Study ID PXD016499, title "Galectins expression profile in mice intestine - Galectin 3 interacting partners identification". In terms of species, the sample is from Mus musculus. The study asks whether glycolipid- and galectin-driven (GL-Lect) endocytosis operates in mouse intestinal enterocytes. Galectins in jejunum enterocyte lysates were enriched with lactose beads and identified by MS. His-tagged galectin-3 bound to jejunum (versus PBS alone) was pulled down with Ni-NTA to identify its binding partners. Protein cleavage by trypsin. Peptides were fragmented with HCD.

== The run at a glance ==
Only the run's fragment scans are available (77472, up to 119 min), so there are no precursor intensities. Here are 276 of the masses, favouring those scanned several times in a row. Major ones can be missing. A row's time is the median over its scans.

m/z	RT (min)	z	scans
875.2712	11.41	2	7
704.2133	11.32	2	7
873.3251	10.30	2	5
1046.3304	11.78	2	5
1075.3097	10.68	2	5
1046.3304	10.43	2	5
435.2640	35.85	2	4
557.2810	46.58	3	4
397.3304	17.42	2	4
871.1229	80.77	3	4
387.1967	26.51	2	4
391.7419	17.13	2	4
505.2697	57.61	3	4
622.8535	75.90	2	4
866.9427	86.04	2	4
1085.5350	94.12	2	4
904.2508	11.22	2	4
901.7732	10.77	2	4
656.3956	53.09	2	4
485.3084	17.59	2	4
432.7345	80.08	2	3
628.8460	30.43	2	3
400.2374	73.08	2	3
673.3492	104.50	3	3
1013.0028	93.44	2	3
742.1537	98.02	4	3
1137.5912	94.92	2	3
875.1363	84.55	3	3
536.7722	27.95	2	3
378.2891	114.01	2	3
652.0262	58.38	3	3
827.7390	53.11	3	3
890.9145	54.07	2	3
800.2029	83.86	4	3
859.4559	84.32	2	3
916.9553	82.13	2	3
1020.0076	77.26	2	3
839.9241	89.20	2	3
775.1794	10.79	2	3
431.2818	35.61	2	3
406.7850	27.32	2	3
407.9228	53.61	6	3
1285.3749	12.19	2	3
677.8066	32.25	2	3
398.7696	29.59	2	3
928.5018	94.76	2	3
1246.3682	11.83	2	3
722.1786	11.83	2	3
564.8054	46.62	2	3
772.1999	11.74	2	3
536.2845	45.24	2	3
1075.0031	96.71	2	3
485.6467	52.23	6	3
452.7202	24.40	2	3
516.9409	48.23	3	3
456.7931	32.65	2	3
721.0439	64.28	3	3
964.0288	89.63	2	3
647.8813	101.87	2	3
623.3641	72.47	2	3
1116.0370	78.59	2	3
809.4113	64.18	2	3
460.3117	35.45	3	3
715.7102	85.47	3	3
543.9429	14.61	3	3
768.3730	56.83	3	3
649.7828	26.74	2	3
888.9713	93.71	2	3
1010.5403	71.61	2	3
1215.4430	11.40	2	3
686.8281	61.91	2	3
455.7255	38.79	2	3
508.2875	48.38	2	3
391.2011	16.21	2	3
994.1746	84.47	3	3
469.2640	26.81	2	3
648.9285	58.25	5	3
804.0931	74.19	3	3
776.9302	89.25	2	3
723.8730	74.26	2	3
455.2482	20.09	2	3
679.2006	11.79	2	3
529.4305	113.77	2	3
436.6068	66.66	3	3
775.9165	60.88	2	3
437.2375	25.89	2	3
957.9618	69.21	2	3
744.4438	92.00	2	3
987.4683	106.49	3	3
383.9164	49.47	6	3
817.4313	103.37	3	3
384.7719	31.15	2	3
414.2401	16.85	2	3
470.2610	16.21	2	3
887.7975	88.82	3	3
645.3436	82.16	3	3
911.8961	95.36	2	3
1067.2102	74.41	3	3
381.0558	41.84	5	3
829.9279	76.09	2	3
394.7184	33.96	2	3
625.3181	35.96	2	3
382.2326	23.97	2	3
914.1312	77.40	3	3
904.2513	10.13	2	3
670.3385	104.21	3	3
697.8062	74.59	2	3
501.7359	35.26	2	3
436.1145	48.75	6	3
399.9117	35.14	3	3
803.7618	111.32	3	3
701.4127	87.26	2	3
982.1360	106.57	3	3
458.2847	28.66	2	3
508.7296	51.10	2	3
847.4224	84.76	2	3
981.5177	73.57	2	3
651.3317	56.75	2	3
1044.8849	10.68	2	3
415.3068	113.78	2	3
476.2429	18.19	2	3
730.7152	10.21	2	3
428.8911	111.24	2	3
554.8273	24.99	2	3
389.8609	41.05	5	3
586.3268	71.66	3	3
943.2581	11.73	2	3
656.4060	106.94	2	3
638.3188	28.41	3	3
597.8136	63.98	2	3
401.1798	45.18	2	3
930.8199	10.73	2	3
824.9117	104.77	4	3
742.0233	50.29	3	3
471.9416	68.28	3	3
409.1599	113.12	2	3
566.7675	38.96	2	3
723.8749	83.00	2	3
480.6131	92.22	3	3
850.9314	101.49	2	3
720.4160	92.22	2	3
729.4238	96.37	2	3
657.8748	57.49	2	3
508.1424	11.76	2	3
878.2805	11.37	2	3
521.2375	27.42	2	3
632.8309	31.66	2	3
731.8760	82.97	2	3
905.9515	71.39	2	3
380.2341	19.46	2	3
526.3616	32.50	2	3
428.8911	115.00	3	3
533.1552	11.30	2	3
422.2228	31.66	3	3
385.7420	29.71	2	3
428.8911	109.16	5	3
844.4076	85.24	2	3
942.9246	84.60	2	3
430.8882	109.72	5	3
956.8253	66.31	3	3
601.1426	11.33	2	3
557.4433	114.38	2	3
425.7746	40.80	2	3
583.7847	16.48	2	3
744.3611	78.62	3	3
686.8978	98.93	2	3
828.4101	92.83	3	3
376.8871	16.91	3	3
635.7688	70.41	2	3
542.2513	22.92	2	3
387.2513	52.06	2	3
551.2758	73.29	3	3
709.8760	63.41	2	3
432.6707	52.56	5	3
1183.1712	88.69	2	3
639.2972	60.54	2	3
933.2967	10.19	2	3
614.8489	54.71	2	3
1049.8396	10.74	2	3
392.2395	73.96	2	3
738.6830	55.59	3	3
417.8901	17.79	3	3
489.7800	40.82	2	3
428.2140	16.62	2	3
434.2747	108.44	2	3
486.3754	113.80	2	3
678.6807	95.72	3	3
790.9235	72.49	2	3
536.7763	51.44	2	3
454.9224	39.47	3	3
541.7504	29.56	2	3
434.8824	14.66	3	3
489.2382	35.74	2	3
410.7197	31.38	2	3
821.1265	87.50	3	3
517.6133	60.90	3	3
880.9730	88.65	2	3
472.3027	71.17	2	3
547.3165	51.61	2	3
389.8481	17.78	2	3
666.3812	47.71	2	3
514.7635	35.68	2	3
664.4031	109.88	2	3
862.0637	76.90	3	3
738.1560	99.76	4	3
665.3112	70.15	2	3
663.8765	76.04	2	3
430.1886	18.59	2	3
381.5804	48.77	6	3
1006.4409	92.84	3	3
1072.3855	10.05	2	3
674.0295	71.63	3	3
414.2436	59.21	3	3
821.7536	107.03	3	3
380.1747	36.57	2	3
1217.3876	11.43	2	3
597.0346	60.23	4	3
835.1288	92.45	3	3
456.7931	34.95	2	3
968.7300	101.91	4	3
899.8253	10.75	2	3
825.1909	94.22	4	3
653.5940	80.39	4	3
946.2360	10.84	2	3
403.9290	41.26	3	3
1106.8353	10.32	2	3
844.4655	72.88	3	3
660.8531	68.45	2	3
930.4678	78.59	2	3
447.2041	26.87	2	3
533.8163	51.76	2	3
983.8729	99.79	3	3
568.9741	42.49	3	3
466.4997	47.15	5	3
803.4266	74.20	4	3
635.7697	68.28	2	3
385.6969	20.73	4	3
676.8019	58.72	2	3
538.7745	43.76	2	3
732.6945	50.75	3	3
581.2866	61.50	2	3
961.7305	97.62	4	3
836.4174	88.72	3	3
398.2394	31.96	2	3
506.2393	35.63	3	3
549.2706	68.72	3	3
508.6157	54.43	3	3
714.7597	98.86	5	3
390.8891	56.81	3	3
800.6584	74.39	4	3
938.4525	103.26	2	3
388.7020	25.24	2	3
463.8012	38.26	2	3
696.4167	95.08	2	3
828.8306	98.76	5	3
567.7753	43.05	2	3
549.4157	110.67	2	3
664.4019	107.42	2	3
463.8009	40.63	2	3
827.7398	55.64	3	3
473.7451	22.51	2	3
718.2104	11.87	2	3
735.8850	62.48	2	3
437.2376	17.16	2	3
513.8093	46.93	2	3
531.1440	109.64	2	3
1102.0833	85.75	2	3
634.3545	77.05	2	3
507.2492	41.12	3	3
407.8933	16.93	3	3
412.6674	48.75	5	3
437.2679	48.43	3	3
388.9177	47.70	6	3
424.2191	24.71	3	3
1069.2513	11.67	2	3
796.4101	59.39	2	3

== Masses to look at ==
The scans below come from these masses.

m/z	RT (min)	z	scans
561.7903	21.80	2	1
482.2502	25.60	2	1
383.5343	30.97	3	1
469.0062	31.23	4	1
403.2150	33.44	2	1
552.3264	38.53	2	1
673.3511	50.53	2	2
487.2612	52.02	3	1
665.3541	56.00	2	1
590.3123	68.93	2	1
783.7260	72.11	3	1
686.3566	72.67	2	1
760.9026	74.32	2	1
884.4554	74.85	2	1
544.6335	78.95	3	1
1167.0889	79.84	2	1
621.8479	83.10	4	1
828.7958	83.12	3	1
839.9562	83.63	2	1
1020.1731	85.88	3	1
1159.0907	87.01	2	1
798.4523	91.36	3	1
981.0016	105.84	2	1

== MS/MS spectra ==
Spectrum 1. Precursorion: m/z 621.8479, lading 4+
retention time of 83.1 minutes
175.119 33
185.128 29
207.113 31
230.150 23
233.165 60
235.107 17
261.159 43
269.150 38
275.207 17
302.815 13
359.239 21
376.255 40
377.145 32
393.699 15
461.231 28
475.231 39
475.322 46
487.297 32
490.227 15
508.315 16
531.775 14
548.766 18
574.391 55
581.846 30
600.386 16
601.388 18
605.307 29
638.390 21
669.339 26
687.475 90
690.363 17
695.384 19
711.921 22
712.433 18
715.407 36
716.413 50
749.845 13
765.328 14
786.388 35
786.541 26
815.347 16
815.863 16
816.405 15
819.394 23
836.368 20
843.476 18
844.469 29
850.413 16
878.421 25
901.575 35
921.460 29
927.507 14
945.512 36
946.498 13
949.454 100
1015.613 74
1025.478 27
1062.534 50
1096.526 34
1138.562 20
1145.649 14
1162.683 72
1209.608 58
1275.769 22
Assignments:
| m/z | ion |
|---|---|
| 275.21 | y_2 +KK |
| 376.26 | y_3 +T |
| 475.32 | y_4 +V |
| 574.39 | y_5 +V |
| 687.48 | y_6 +L |
| 786.54 | y_7 +V |
| 901.58 | y_8 +D |
| 1015.61 | y_9 +N |
| 508.32 | y_9^2+ |
| 1162.68 | y_10 +F |
| 581.85 | y_10^2+ |
| 1275.77 | y_11 +L |
| 638.39 | y_11^2+ |
| 711.92 | y_12^2+ +F |
| 185.13 | b_2 +IA |
| 786.39 | b_7 |
| 393.70 | b_7^2+ |
| 949.45 | b_8 +Y |
| 475.23 | b_8^2+ |
| 1062.53 | b_9 +L |
| 531.78 | b_9^2+ |
| 1209.61 | b_10 +F |
| 605.31 | b_10^2+ |
| 1145.65 | y_10-NH3 |
| 921.46 | a_8 |
| 230.15 | internal TK |
| 233.17 | internal LF-CO |
| 261.16 | internal LF |
| 377.15 | internal FND |
| 490.23 | internal LFND |
Matches:
- IASRPTC(+57.02)YLFLFNDVLVVTKK [0.99]

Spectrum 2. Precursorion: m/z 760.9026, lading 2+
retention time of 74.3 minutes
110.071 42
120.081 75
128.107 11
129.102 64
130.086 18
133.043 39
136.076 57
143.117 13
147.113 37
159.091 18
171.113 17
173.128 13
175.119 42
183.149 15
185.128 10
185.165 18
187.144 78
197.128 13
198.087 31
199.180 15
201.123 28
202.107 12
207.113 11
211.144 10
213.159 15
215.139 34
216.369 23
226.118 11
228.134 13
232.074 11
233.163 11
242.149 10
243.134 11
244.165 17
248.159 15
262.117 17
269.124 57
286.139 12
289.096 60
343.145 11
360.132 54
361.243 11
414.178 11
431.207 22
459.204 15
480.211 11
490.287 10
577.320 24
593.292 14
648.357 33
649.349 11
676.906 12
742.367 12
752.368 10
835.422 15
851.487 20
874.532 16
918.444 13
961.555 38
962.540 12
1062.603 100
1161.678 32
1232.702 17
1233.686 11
Assignments:
| m/z | ion |
|---|---|
| 147.11 | y_1 +K |
| 248.16 | y_2 +T |
| 361.24 | y_3 +L |
| 490.29 | y_4 +E |
| 577.32 | y_5 +S |
| 648.36 | y_6 +A |
| 874.53 | y_8 +LL |
| 961.56 | y_9 +S |
| 1062.60 | y_10 +T |
| 1161.68 | y_11 +V |
| 1232.70 | y_12 +A |
| 289.10 | b_3 +AGC(+57.02) |
| 360.13 | b_4 +A |
| 459.20 | b_5 +V |
| 129.10 | y_1-H2O |
| 130.09 | y_1-NH3 |
| 742.37 | b_8-H2O |
| 431.21 | a_5 |
| 133.04 | imm C(cam) |
Matches:
- AGC(+57.02)AVTSLLASELTK [0.99]

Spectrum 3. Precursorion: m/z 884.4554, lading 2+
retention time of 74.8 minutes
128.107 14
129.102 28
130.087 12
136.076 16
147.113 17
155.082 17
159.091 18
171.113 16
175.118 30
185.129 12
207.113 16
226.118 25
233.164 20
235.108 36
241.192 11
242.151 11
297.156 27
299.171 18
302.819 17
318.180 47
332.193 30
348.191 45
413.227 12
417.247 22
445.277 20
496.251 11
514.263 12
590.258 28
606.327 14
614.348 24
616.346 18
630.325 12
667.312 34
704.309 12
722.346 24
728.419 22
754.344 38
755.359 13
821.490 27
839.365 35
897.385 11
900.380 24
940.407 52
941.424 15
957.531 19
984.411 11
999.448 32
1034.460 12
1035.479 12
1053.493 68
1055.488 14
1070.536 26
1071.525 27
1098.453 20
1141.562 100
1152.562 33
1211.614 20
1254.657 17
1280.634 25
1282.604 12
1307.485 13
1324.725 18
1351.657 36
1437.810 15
Assignments:
| m/z | ion |
|---|---|
| 175.12 | y_1 +R |
| 667.31 | y_6 |
| 839.37 | y_8 +GD |
| 940.41 | y_9 +T |
| 1053.49 | y_10 +L |
| 1152.56 | y_11 +V |
| 1280.63 | y_12 +Q |
| 1351.66 | y_13 +A |
| 171.11 | b_2 +AV |
| 318.18 | b_3 +F |
| 417.25 | b_4 +V |
| 616.35 | b_6 +AQ |
| 1035.48 | y_10-H2O |
| 299.17 | internal VAQ |
| 136.08 | imm Y |
Matches:
- AVFVAQVLTGDYGQGSR [0.99]
Further peaks fit a co-eluting peptide: ALESPERPFLAILGGAK, 2+, precursor 885.00. Ions: y_1 147.11, b_2 185.13, y_4 332.19, y_5 445.28, b_12 1324.73, b_13 1437.81

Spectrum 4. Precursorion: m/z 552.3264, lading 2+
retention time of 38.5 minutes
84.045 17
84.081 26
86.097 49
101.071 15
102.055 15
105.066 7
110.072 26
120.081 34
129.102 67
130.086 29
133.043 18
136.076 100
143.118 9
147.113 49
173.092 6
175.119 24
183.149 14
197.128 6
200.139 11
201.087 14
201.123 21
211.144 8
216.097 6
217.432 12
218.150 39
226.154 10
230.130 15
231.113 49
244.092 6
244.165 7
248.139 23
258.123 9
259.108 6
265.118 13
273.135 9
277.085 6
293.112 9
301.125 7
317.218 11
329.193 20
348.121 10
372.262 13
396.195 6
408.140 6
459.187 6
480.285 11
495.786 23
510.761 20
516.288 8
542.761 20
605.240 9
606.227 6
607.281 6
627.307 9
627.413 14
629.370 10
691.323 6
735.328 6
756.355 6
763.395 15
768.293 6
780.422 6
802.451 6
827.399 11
Assignments: no ion series assigned
Matches: no reliable match

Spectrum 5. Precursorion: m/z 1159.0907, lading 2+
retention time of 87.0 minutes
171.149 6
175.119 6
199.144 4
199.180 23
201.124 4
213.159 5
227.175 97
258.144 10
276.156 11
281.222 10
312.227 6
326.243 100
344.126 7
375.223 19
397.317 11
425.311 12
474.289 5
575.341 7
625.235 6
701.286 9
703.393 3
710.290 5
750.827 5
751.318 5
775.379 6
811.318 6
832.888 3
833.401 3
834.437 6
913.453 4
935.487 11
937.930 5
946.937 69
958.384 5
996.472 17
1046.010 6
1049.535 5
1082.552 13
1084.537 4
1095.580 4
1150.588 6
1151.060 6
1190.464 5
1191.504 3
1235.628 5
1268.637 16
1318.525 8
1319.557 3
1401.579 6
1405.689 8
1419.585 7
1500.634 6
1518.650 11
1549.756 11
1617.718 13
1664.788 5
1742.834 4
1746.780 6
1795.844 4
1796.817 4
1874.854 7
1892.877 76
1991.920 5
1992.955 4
Assignments:
| m/z | ion |
|---|---|
| 276.16 | y_2 +EK |
| 375.22 | y_3 +V |
| 474.29 | y_4 +V |
| 575.34 | y_5 +T |
| 703.39 | y_6 +Q |
| 834.44 | y_7 +M |
| 935.49 | y_8 +T |
| 1082.55 | y_9 +F |
| 1268.64 | y_10 +W |
| 1405.69 | y_11 +H |
| 1549.76 | y_13 +GS |
| 775.38 | y_13^2+ |
| 1664.79 | y_14 +D |
| 832.89 | y_14^2+ |
| 1892.88 | y_16 +PM |
| 946.94 | y_16^2+ |
| 1991.92 | y_17 +V |
| 996.47 | y_17^2+ |
| 1046.01 | y_18^2+ +V |
| 227.18 | b_2 +LL |
| 326.24 | b_3 +V |
| 425.31 | b_4 +V |
| 1049.54 | b_10 |
| 1235.63 | b_11 +W |
| 1742.83 | b_15 |
| 258.14 | y_2-H2O |
| 1874.85 | y_16-H2O |
| 937.93 | y_16-H2O^2+ |
| 913.45 | b_16-H2O^2+ |
| 199.18 | a_2 |
| 397.32 | a_4 |
| 1150.59 | precursor-NH3^2+ |
| 171.15 | internal VV-CO |
| 199.14 | internal VV |
| 201.12 | internal TV |
| 213.16 | internal LV |
| 312.23 | internal LVV |
| 344.13 | internal PMD |
| 625.24 | internal PMDGSH |
Matches:
- LLVVPMDGSHWFTMQTVVEK [0.99]

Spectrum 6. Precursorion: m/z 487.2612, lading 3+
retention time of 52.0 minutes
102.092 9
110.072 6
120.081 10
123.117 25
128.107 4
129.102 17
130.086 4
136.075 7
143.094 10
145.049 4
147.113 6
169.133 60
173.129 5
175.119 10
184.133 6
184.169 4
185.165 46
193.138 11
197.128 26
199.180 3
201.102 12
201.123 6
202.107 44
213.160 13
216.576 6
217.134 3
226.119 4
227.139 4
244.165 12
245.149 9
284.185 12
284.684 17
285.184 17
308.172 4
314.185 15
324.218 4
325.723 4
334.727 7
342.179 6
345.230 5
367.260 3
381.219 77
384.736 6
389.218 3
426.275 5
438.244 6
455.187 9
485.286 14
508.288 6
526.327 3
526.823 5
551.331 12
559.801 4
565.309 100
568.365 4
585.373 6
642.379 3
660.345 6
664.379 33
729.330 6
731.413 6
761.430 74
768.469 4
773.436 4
Assignments:
| m/z | ion |
|---|---|
| 147.11 | y_1 +K |
| 244.17 | y_2 +P |
| 381.22 | y_3 +H |
| 438.24 | y_4 +G |
| 551.33 | y_5 +L |
| 559.80 | y_10^2+ |
| 342.18 | b_2 +(+42.01)-WL |
| 129.10 | y_1-H2O |
| 130.09 | y_1-NH3 |
| 227.14 | y_2-NH3 |
| 761.43 | y_7-H2O |
| 201.10 | a_1 |
| 314.19 | a_2 |
| 308.17 | internal LGH |
| 455.19 | internal PQND |
| 110.07 | imm H |
Matches:
- (+42.01)-WLPQNDLLGHPK [0.80]
- (+42.01)-WIPQNDLLGHPK [0.05]
- another sequence or form [0.15]

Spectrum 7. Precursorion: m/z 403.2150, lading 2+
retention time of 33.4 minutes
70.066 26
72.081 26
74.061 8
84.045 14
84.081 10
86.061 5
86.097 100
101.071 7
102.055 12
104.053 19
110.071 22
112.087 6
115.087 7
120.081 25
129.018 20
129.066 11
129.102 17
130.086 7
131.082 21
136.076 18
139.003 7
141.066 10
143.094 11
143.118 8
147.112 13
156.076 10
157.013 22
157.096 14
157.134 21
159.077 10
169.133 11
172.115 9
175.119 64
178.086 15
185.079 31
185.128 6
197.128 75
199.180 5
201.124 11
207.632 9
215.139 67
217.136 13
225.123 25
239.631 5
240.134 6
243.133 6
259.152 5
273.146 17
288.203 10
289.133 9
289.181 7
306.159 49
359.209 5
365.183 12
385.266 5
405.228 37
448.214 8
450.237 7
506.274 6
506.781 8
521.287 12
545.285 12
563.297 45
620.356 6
Assignments:
| m/z | ion |
|---|---|
| 175.12 | y_1 +R |
| 306.16 | y_2 +M |
| 405.23 | y_3 +V |
| 506.27 | y_4 +T |
| 563.30 | y_5 +G |
| 243.13 | b_2 +EL |
| 289.13 | y_2-NH3 |
| 545.29 | y_5-H2O |
| 273.15 | y_5-H2O^2+ |
| 225.12 | b_2-H2O |
| 102.06 | a_1 |
| 215.14 | a_2 |
| 131.08 | internal GT-CO |
| 141.07 | internal GT-H2O |
| 159.08 | internal GT |
| 201.12 | internal TV |
| 72.08 | imm V |
| 74.06 | imm T |
| 84.05 | imm E-H2O |
| 86.10 | imm L/I |
| 104.05 | imm M |
| 112.09 | imm R-NH3 |
Matches:
- ELGTVMR [0.85]
- another sequence or form [0.15]

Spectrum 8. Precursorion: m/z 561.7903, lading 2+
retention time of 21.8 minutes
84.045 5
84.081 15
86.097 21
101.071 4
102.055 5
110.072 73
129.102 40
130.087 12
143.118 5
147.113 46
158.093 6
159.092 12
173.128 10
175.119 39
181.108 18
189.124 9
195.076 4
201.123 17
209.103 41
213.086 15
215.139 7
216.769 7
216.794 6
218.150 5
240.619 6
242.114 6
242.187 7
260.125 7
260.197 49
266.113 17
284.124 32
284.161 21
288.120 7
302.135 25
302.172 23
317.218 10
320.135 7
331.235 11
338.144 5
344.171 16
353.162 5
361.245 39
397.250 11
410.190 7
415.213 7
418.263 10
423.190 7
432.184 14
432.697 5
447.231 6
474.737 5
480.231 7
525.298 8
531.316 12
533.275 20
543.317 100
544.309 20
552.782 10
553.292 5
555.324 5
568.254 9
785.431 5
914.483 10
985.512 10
Assignments:
| m/z | ion |
|---|---|
| 147.11 | y_1 +K |
| 260.20 | y_2 +L |
| 317.22 | y_3 +G |
| 418.26 | y_4 +T |
| 555.32 | y_5 +H |
| 785.43 | y_7 +MV |
| 914.48 | y_8 +E |
| 985.51 | y_9 +A |
| 209.10 | b_2 +HA |
| 338.14 | b_3 +E |
| 568.25 | b_5 +MV |
| 353.16 | b_6^2+ +H |
| 129.10 | y_1-H2O |
| 130.09 | y_1-NH3 |
| 242.19 | y_2-H2O |
| 320.14 | b_3-H2O |
| 423.19 | b_8-H2O^2+ |
| 181.11 | a_2 |
| 552.78 | precursor-H2O^2+ |
| 84.05 | imm E-H2O |
| 84.08 | imm K-NH3 |
| 86.10 | imm L/I |
| 102.06 | imm E |
| 110.07 | imm H |
Matches:
- HAEMVHTGLK [0.99]

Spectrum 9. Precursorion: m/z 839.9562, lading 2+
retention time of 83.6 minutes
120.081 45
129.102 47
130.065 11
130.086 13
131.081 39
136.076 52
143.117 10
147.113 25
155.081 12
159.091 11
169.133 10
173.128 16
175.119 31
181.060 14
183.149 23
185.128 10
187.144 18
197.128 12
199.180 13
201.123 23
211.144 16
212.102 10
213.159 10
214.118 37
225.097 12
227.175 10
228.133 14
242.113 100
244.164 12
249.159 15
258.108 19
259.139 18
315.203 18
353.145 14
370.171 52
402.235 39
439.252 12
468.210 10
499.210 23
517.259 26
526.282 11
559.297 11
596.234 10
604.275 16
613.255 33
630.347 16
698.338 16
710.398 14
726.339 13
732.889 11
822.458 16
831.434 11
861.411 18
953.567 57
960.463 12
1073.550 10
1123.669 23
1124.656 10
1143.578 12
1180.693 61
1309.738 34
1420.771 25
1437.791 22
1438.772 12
Assignments:
| m/z | ion |
|---|---|
| 147.11 | y_1 +K |
| 315.20 | y_3 +PA |
| 402.24 | y_4 +S |
| 517.26 | y_5 +D |
| 630.35 | y_6 +L |
| 953.57 | y_9 +LPL |
| 1123.67 | y_11 +GI |
| 1180.69 | y_12 +G |
| 1309.74 | y_13 +E |
| 1437.79 | y_14 +Q |
| 242.11 | b_2 +(+26.02)-SQ |
| 370.17 | b_3 +Q |
| 499.21 | b_4 +E |
| 613.26 | b_6 +GG |
| 726.34 | b_7 +I |
| 129.10 | y_1-H2O |
| 130.09 | y_1-NH3 |
| 201.12 | y_2-NH3 |
| 1420.77 | y_14-NH3 |
| 710.40 | y_14-H2O^2+ |
| 353.15 | b_3-NH3 |
| 596.23 | b_6-NH3 |
| 214.12 | a_2 |
| 831.43 | precursor-NH3^2+ |
| 183.15 | internal LP-CO |
| 199.18 | internal IL-CO |
| 211.14 | internal LP |
| 227.18 | internal IL |
| 228.13 | internal GGI |
| 258.11 | internal QE |
| 439.25 | internal PLLD |
Matches:
- (+26.02)-SQQEGGILPLLDSPAK [0.80]
- another sequence or form [0.20]

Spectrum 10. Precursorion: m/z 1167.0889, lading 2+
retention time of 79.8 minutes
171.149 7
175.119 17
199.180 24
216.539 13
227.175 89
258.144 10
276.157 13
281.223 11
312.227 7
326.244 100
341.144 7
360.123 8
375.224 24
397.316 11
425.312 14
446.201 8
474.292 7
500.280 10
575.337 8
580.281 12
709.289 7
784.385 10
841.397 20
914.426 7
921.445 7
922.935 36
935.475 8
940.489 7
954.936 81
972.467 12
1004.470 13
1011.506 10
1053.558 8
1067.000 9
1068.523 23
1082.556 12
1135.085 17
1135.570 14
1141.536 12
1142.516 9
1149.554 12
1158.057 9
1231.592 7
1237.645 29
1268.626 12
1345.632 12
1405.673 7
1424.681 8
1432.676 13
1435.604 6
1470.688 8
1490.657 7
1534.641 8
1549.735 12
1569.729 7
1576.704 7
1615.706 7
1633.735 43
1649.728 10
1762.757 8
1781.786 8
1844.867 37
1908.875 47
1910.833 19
Against scan 5, this peptide measures about 16.00 Da heavier. Shared peaks include that scan's y_3, y_4, y_5, y_8, y_9, y_10, y_11 and y_13. Shifted by that mass, divided by the ion's charge: that scan's y_16 to 1908.88, y_16^2+ to 954.94, y_17^2+ to 1004.47.
Assignments:
| m/z | ion |
|---|---|
| 276.16 | y_2 +EK |
| 375.22 | y_3 +V |
| 474.29 | y_4 +V |
| 575.34 | y_5 +T |
| 935.48 | y_8 +TMQ |
| 1082.56 | y_9 +F |
| 1268.63 | y_10 +W |
| 1405.67 | y_11 +H |
| 1549.74 | y_13 +GS |
| 1908.88 | y_16 +PM(+15.99)D |
| 954.94 | y_16^2+ |
| 1004.47 | y_17^2+ +V |
| 227.18 | b_2 +LL |
| 326.24 | b_3 +V |
| 425.31 | b_4 +V |
| 258.14 | y_2-H2O |
| 1844.87 | y_16-CH4SO |
| 922.94 | y_16-CH4SO^2+ |
| 972.47 | y_17-CH4SO^2+ |
| 921.45 | b_16-H2O^2+ |
| 199.18 | a_2 |
| 397.32 | a_4 |
| 1135.09 | precursor-CH4SO^2+ |
| 312.23 | internal LVV |
| 360.12 | internal PM(+15.99)D |
Matches:
- LLVVPM(+15.99)DGSHWFTMQTVVEK [0.99]

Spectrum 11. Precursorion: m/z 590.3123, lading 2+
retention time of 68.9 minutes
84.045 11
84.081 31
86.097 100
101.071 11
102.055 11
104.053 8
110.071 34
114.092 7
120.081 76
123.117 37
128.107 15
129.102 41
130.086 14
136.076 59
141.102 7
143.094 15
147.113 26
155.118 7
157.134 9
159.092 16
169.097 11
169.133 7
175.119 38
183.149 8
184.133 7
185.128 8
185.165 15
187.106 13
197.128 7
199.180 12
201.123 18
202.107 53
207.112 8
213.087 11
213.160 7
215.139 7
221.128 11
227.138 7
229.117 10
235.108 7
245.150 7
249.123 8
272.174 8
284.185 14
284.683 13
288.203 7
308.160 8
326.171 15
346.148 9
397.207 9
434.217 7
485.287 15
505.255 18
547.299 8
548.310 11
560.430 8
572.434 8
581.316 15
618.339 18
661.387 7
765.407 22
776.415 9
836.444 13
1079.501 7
Assignments:
| m/z | ion |
|---|---|
| 175.12 | y_1 +R |
| 434.22 | y_3 +QM |
| 505.26 | y_4 +A |
| 618.34 | y_5 +I |
| 765.41 | y_6 +F |
| 836.44 | y_7 +A |
| 213.09 | b_2-H2O |
| 326.17 | b_3-H2O |
| 397.21 | b_4-H2O |
| 102.06 | a_1 |
| 84.05 | imm E-H2O |
| 86.10 | imm L/I |
| 101.07 | imm Q |
| 104.05 | imm M |
| 120.08 | imm F |
Matches:
- ETLAFIAQMR [0.99]

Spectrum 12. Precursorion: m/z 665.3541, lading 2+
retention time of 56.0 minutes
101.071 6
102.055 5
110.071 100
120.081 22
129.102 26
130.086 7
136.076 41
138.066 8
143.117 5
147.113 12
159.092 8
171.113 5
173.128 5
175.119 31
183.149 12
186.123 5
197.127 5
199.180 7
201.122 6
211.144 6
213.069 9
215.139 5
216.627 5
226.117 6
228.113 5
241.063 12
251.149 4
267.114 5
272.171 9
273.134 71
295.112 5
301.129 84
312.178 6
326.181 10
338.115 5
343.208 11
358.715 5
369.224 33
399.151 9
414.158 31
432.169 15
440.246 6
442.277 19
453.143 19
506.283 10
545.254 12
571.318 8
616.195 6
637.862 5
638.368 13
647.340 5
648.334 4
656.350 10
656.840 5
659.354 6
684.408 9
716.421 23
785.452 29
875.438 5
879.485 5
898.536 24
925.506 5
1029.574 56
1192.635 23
Assignments:
| m/z | ion |
|---|---|
| 175.12 | y_1 +R |
| 343.21 | y_3 +PA |
| 442.28 | y_4 +V |
| 571.32 | y_5 +E |
| 684.41 | y_6 +L |
| 785.45 | y_7 +T |
| 898.54 | y_8 +I |
| 1029.57 | y_9 +M |
| 1192.64 | y_10 +Y |
| 301.13 | b_2 +HY |
| 432.17 | b_3 +M |
| 545.25 | b_4 +I |
| 326.18 | y_3-NH3 |
| 506.28 | y_9-H2O^2+ |
| 414.16 | b_3-H2O |
| 273.13 | a_2 |
| 656.35 | precursor-H2O^2+ |
| 656.84 | precursor-NH3^2+ |
| 197.13 | internal VP |
| 215.14 | internal IT |
| 267.11 | internal YM-CO |
| 295.11 | internal YM |
| 102.06 | imm E |
| 110.07 | imm H |
| 136.08 | imm Y |
Matches:
- HYMITLEVPAR [0.99]

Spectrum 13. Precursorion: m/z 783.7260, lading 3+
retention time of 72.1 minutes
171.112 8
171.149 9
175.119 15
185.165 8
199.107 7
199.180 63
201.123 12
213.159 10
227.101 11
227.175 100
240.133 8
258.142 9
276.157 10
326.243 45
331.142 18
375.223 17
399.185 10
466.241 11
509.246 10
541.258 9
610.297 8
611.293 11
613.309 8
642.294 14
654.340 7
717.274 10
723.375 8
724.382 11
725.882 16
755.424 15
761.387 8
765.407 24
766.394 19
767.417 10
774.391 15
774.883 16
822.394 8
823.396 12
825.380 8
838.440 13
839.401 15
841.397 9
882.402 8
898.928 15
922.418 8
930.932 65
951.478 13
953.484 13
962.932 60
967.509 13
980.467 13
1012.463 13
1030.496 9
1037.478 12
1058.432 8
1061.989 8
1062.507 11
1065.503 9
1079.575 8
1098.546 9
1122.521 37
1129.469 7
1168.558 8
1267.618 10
Against scan 10, this peptide measures about 15.99 Da heavier. The peaks in common include that scan's b_2, b_3, y_2 and y_3. Shifted by that mass, divided by the ion's charge: that scan's y_8 to 951.48, y_9 to 1098.55, y_16^2+ to 962.93, y_17^2+ to 1012.46.
Assignments:
| m/z | ion |
|---|---|
| 276.16 | y_2 +EK |
| 375.22 | y_3 +V |
| 951.48 | y_8 |
| 1098.55 | y_9 +F |
| 962.93 | y_16^2+ |
| 1012.46 | y_17^2+ +V |
| 1061.99 | y_18^2+ +V |
| 227.18 | b_2 +LL |
| 326.24 | b_3 +V |
| 258.14 | y_2-H2O |
| 541.26 | y_9-NH3^2+ |
| 930.93 | y_16-CH4SO^2+ |
| 980.47 | y_17-CH4SO^2+ |
| 199.18 | a_2 |
Matches:
- LLVVPM(+15.99)DGSHWFTM(+15.99)QTVVEK [0.90]

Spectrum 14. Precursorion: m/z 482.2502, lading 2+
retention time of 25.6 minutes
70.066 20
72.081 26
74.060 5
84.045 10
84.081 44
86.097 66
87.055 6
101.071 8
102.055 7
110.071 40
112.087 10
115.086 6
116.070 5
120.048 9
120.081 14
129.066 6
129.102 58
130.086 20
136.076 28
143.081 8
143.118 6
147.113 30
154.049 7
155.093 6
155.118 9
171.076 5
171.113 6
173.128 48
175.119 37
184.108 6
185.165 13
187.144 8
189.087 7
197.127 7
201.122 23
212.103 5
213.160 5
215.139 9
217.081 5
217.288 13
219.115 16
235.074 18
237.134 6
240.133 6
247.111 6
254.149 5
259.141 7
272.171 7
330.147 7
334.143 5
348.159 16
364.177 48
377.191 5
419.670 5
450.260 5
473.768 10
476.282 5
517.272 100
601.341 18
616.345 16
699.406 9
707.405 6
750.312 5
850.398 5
Assignments:
| m/z | ion |
|---|---|
| 175.12 | y_1 +R |
| 517.27 | y_5 |
| 259.14 | y_5^2+ |
| 616.35 | y_6 +V |
| 850.40 | y_8 +SM(+15.99) |
| 201.12 | b_2 +LS |
| 348.16 | b_3 +M(+15.99) |
| 330.15 | b_3-H2O |
| 173.13 | a_2 |
| 334.14 | internal SM(+15.99)V |
| 70.07 | imm P |
| 72.08 | imm V |
| 86.10 | imm L/I |
| 112.09 | imm R-NH3 |
Matches:
- LSM(+15.99)VPSSAR [0.99]

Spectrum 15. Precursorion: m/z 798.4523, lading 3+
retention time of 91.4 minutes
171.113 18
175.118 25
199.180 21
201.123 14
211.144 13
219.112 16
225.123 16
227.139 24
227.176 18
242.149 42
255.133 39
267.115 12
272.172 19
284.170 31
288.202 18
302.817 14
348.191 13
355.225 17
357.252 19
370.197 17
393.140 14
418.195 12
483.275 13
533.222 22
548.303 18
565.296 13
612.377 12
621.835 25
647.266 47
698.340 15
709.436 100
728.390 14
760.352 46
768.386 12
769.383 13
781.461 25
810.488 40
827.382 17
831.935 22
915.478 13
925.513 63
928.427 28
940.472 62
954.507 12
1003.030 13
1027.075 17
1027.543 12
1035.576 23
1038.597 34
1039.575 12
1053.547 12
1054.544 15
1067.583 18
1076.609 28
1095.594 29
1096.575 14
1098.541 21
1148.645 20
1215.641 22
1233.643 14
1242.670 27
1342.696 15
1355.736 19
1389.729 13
Assignments:
| m/z | ion |
|---|---|
| 175.12 | y_1 +R |
| 272.17 | y_2 +P |
| 612.38 | y_6 |
| 709.44 | y_7 +P |
| 355.23 | y_7^2+ |
| 810.49 | y_8 +T |
| 925.51 | y_9 +D |
| 1038.60 | y_10 +L |
| 1027.08 | y_18^2+ |
| 1076.61 | y_19^2+ +V |
| 242.15 | b_2 +IQ |
| 1095.59 | b_9 |
| 548.30 | b_9^2+ |
| 1242.67 | b_10 +F |
| 621.84 | b_10^2+ |
| 1355.74 | b_11 +L |
| 1067.58 | y_19-H2O^2+ |
| 225.12 | b_2-NH3 |
| 768.39 | b_6-H2O |
Matches:
- IQVC(+57.02)ERPLVFLLDTPGVLAPR [0.99]

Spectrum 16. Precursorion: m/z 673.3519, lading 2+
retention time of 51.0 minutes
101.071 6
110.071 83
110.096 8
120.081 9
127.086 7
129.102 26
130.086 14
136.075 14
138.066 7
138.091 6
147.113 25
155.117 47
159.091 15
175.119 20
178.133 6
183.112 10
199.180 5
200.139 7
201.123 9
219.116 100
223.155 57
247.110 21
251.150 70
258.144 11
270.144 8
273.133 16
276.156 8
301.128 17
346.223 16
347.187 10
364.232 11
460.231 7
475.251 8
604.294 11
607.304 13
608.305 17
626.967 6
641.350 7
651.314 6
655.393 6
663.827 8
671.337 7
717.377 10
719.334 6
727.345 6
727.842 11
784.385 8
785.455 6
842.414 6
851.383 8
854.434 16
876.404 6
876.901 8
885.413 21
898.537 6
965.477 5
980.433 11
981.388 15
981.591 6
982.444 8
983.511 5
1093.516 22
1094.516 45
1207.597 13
Against scan 12, the neutral mass is about 16.00 Da heavier. Shared peaks include scan 12's b_2, y_1, y_7 and y_8.
Assignments:
| m/z | ion |
|---|---|
| 175.12 | y_1 +R |
| 785.46 | y_7 |
| 898.54 | y_8 +I |
| 301.13 | b_2 +HY |
| 273.13 | a_2 |
| 641.35 | precursor-CH4SO^2+ |
| 110.07 | imm H |
| 136.08 | imm Y |
Matches:
- HYM(+15.99)ITLEVPAR [0.90]

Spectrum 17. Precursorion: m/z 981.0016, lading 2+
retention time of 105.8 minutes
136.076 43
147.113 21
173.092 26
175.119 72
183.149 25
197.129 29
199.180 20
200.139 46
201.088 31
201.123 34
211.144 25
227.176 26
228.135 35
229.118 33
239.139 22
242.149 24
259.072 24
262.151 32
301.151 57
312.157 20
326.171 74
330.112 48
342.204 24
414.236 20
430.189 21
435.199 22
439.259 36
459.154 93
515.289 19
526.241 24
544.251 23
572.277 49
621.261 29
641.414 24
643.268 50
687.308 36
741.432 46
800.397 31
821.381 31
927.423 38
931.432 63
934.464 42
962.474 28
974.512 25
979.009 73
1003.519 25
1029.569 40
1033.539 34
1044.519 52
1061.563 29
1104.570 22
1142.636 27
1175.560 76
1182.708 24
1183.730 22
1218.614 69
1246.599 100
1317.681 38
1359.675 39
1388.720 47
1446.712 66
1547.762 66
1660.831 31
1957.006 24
Assignments:
| m/z | ion |
|---|---|
| 175.12 | y_1 +R |
| 572.28 | y_4 +SFY |
| 687.31 | y_5 +D |
| 800.40 | y_6 +L |
| 931.43 | y_7 +M |
| 1044.52 | y_8 +L |
| 1175.56 | y_9 +M |
| 1246.60 | y_10 +A |
| 1359.68 | y_11 +L |
| 1446.71 | y_12 +S |
| 1547.76 | y_13 +T |
| 1660.83 | y_14 +L |
| 173.09 | b_2 +TA |
| 301.15 | b_3 +Q |
| 414.24 | b_4 +L |
| 515.29 | b_5 +T |
| 136.08 | imm Y |
Matches:
- TAQLTSLAMLMLDSFYR [0.99]

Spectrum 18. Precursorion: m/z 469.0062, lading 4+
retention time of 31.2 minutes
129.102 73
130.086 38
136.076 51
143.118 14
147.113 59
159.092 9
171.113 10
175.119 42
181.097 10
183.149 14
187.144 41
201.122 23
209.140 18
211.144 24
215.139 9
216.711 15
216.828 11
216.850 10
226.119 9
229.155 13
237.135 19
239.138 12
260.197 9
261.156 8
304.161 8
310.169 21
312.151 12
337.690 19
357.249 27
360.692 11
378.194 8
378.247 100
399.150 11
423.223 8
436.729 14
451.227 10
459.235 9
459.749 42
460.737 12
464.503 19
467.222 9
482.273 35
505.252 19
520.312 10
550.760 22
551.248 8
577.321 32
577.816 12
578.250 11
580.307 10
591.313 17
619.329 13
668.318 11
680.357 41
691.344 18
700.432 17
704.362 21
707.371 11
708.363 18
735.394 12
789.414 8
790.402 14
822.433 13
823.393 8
Assignments:
| m/z | ion |
|---|---|
| 175.12 | y_1 +R |
| 378.25 | y_6^2+ |
| 577.32 | y_10^2+ |
| 482.27 | b_4 |
| 619.33 | b_5 +H |
| 310.17 | b_5^2+ |
| 360.69 | b_6^2+ +T |
| 550.76 | b_10-H2O^2+ |
| 551.25 | b_10-NH3^2+ |
| 464.50 | precursor-H2O^4+ |
| 399.15 | internal PADD |
Matches:
- RVPEHTPADDPTLLRR [0.90]

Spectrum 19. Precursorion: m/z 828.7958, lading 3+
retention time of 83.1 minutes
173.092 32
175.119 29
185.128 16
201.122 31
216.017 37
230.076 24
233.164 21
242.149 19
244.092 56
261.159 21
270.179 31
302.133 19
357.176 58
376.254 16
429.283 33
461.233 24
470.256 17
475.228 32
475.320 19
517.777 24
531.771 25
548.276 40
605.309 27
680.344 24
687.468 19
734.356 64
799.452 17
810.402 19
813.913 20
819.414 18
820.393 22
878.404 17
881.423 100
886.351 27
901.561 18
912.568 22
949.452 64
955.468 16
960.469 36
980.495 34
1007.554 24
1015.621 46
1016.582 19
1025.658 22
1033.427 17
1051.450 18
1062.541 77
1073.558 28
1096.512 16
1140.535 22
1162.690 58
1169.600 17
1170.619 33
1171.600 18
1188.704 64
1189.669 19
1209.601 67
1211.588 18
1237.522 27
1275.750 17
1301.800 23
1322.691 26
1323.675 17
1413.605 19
The same neutral mass as scan 1, at another charge and at about the same time. Recurring here: that scan's b_10^2+, y_3, y_4, y_6, y_8, y_9, y_10 and y_11.
Assignments:
| m/z | ion |
|---|---|
| 376.25 | y_3 +TKK |
| 475.32 | y_4 +V |
| 687.47 | y_6 +LV |
| 901.56 | y_8 +DV |
| 1015.62 | y_9 +N |
| 1162.69 | y_10 +F |
| 1275.75 | y_11 +L |
| 185.13 | b_2 +IA |
| 949.45 | b_8 |
| 475.23 | b_8^2+ |
| 1062.54 | b_9 +L |
| 531.77 | b_9^2+ |
| 1209.60 | b_10 +F |
| 605.31 | b_10^2+ |
| 1322.69 | b_11 +L |
Matches:
- IASRPTC(+57.02)YLFLFNDVLVVTKK [0.99]
Further peaks fit a co-eluting peptide: TAEFFLQHVDSAC(+57.02)VFWNASTR, 3+, precursor 829.39. Ions: b_2 173.09, y_1 175.12, b_3 302.13, y_5 548.28, y_6 734.36, y_7 881.42, y_8 980.50, y_12 1413.61

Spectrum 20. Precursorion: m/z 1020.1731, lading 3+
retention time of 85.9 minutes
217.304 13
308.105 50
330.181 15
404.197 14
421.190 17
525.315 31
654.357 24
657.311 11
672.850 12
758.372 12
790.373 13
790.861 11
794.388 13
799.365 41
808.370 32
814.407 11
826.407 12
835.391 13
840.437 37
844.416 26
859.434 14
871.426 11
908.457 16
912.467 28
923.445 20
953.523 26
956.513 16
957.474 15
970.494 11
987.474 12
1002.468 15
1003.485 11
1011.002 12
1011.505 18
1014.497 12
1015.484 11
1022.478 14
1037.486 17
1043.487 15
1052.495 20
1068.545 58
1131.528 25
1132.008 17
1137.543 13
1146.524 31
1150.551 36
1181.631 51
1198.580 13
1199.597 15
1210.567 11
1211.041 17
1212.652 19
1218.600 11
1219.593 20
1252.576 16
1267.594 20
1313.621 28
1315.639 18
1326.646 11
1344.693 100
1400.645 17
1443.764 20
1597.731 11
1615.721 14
Assignments:
| m/z | ion |
|---|---|
| 525.32 | y_4 |
| 654.36 | y_5 +E |
| 840.44 | y_6 +W |
| 953.52 | y_7 +L |
| 1068.55 | y_8 +D |
| 1181.63 | y_9 +L |
| 1344.69 | y_10 +Y |
| 672.85 | y_10^2+ |
| 1443.76 | y_11 +V |
| 1219.59 | y_19^2+ |
| 859.43 | b_8 |
| 1150.55 | b_10 +YQ |
| 1313.62 | b_11 +Y |
| 657.31 | b_11^2+ |
| 1400.65 | b_12 +S |
| 1615.72 | b_14 +NT |
| 808.37 | b_14^2+ |
| 1267.59 | b_21^2+ |
| 1597.73 | b_14-H2O |
| 799.37 | b_14-H2O^2+ |
| 987.47 | b_17-NH3^2+ |
| 1014.50 | precursor-NH3^3+ |
Matches:
- GLSSYLHTYQYSNTVYLDLWEHLQK [0.99]

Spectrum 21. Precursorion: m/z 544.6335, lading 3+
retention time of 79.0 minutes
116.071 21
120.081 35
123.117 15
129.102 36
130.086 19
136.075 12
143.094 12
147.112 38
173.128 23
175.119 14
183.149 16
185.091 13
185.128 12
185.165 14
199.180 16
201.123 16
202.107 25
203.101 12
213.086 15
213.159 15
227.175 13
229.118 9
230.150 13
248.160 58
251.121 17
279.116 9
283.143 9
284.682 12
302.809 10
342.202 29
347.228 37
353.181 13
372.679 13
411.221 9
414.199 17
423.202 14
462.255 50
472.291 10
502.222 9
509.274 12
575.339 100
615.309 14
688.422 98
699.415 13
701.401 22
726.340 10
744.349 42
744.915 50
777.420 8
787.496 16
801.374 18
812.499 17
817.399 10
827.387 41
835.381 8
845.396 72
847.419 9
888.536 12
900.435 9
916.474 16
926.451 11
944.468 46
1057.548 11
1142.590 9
Assignments:
| m/z | ion |
|---|---|
| 147.11 | y_1 +K |
| 248.16 | y_2 +T |
| 347.23 | y_3 +V |
| 462.26 | y_4 +D |
| 575.34 | y_5 +L |
| 688.42 | y_6 +I |
| 787.50 | y_7 +V |
| 888.54 | y_8 +T |
| 701.40 | y_12^2+ |
| 744.92 | y_13^2+ +S |
| 502.22 | b_4 |
| 615.31 | b_5 +L |
| 744.35 | b_6 +E |
| 372.68 | b_6^2+ |
| 845.40 | b_7 +T |
| 423.20 | b_7^2+ |
| 944.47 | b_8 +V |
| 1057.55 | b_9 +I |
| 129.10 | y_1-H2O |
| 130.09 | y_1-NH3 |
| 230.15 | y_2-H2O |
| 213.09 | b_2-H2O |
| 726.34 | b_6-H2O |
| 827.39 | b_7-H2O |
| 414.20 | b_7-H2O^2+ |
| 926.45 | b_8-H2O |
| 116.07 | a_1 |
| 203.10 | a_2 |
| 817.40 | a_7 |
| 916.47 | a_8 |
| 173.13 | internal TV-CO |
| 185.17 | internal VI-CO |
| 199.18 | internal IL-CO |
| 201.12 | internal TV |
| 213.16 | internal VI |
| 227.18 | internal IL |
| 229.12 | internal LD |
| 342.20 | internal ILD |
Matches:
- (+42.01)-TSDRLETVILDVTK [0.85]
- another sequence or form [0.15]

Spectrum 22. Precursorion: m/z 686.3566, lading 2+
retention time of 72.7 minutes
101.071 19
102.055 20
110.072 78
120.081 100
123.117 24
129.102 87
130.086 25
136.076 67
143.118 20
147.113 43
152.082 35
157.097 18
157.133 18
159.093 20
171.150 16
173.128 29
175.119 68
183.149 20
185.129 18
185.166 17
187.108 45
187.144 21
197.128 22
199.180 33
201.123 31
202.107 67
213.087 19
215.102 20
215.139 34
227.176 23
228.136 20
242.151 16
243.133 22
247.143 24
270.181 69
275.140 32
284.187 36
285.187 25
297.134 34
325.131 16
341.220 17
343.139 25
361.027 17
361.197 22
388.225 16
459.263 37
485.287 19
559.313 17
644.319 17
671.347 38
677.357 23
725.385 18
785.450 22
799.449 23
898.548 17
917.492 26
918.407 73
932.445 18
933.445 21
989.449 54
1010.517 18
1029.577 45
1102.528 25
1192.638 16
Assignments:
| m/z | ion |
|---|---|
| 175.12 | y_1 +R |
| 785.45 | y_7 |
| 1029.58 | y_9 +MI |
| 1192.64 | y_10 +Y |
| 343.14 | b_2 +(+42.01)-HY |
| 325.13 | b_2-H2O |
| 152.08 | a_1 |
| 677.36 | precursor-H2O^2+ |
| 459.26 | internal MITL |
| 102.06 | imm E |
| 110.07 | imm H |
| 136.08 | imm Y |
Matches:
- (+42.01)-HYMITLEVPAR [0.45]
- another sequence or form [0.55]

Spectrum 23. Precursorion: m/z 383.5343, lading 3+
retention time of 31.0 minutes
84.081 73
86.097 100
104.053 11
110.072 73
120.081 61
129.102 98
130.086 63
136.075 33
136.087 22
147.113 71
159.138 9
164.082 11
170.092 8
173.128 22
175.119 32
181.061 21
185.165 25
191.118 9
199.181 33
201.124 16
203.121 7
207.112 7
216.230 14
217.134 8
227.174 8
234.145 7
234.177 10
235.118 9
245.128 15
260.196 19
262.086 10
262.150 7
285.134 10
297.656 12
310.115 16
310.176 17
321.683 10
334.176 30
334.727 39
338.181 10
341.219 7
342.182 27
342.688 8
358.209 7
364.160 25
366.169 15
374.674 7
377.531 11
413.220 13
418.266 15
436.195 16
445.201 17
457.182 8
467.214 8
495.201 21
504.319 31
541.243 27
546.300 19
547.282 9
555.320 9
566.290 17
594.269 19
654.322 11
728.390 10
Compared with scan 8, this peptide measures about 26.02 Da heavier. The peaks in common include scan 8's y_1, y_2, y_4 and y_5. Moved by the same mass, divided by the ion's charge: scan 8's b_2 to 235.12, b_3 to 364.16, b_5 to 594.27, b_6^2+ to 366.17.
Assignments:
| m/z | ion |
|---|---|
| 147.11 | y_1 +K |
| 260.20 | y_2 +L |
| 418.27 | y_4 +TG |
| 555.32 | y_5 +H |
| 164.08 | b_1 +(+26.02)-H |
| 235.12 | b_2 +A |
| 364.16 | b_3 +E |
| 495.20 | b_4 +M |
| 594.27 | b_5 +V |
| 366.17 | b_6^2+ +H |
| 445.20 | b_8^2+ +TG |
| 129.10 | y_1-H2O |
| 130.09 | y_1-NH3 |
| 201.12 | y_4-NH3^2+ |
| 436.20 | b_8-H2O^2+ |
| 136.09 | a_1 |
| 377.53 | precursor-H2O^3+ |
| 338.18 | internal VHT |
| 84.08 | imm K-NH3 |
| 86.10 | imm L/I |
| 104.05 | imm M |
| 110.07 | imm H |
Matches:
- (+26.02)-HAEMVHTGLK [0.85]
- another sequence or form [0.15]

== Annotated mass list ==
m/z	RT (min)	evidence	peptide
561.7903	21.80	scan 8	HAEMVHTGLK
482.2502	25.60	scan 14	LSM(+15.99)VPSSAR
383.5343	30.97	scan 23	(+26.02)-HAEMVHTGLK
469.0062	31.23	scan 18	RVPEHTPADDPTLLRR
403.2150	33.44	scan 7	ELGTVMR
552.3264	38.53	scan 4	not assigned
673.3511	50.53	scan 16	HYM(+15.99)ITLEVPAR
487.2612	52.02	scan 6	(+42.01)-WLPQNDLLGHPK (I or L uncertain)
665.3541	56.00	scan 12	HYMITLEVPAR
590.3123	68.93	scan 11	ETLAFIAQMR
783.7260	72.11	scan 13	LLVVPM(+15.99)DGSHWFTM(+15.99)QTVVEK
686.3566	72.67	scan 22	(+42.01)-HYMITLEVPAR (only a guess)
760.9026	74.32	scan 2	AGC(+57.02)AVTSLLASELTK
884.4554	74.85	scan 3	AVFVAQVLTGDYGQGSR
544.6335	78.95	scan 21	(+42.01)-TSDRLETVILDVTK
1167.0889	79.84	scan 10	LLVVPM(+15.99)DGSHWFTMQTVVEK
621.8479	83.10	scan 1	IASRPTC(+57.02)YLFLFNDVLVVTKK
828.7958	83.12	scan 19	IASRPTC(+57.02)YLFLFNDVLVVTKK
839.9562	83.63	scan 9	(+26.02)-SQQEGGILPLLDSPAK (uncertain)
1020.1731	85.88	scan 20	GLSSYLHTYQYSNTVYLDLWEHLQK
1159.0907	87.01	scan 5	LLVVPMDGSHWFTMQTVVEK
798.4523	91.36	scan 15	IQVC(+57.02)ERPLVFLLDTPGVLAPR
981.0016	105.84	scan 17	TAQLTSLAMLMLDSFYR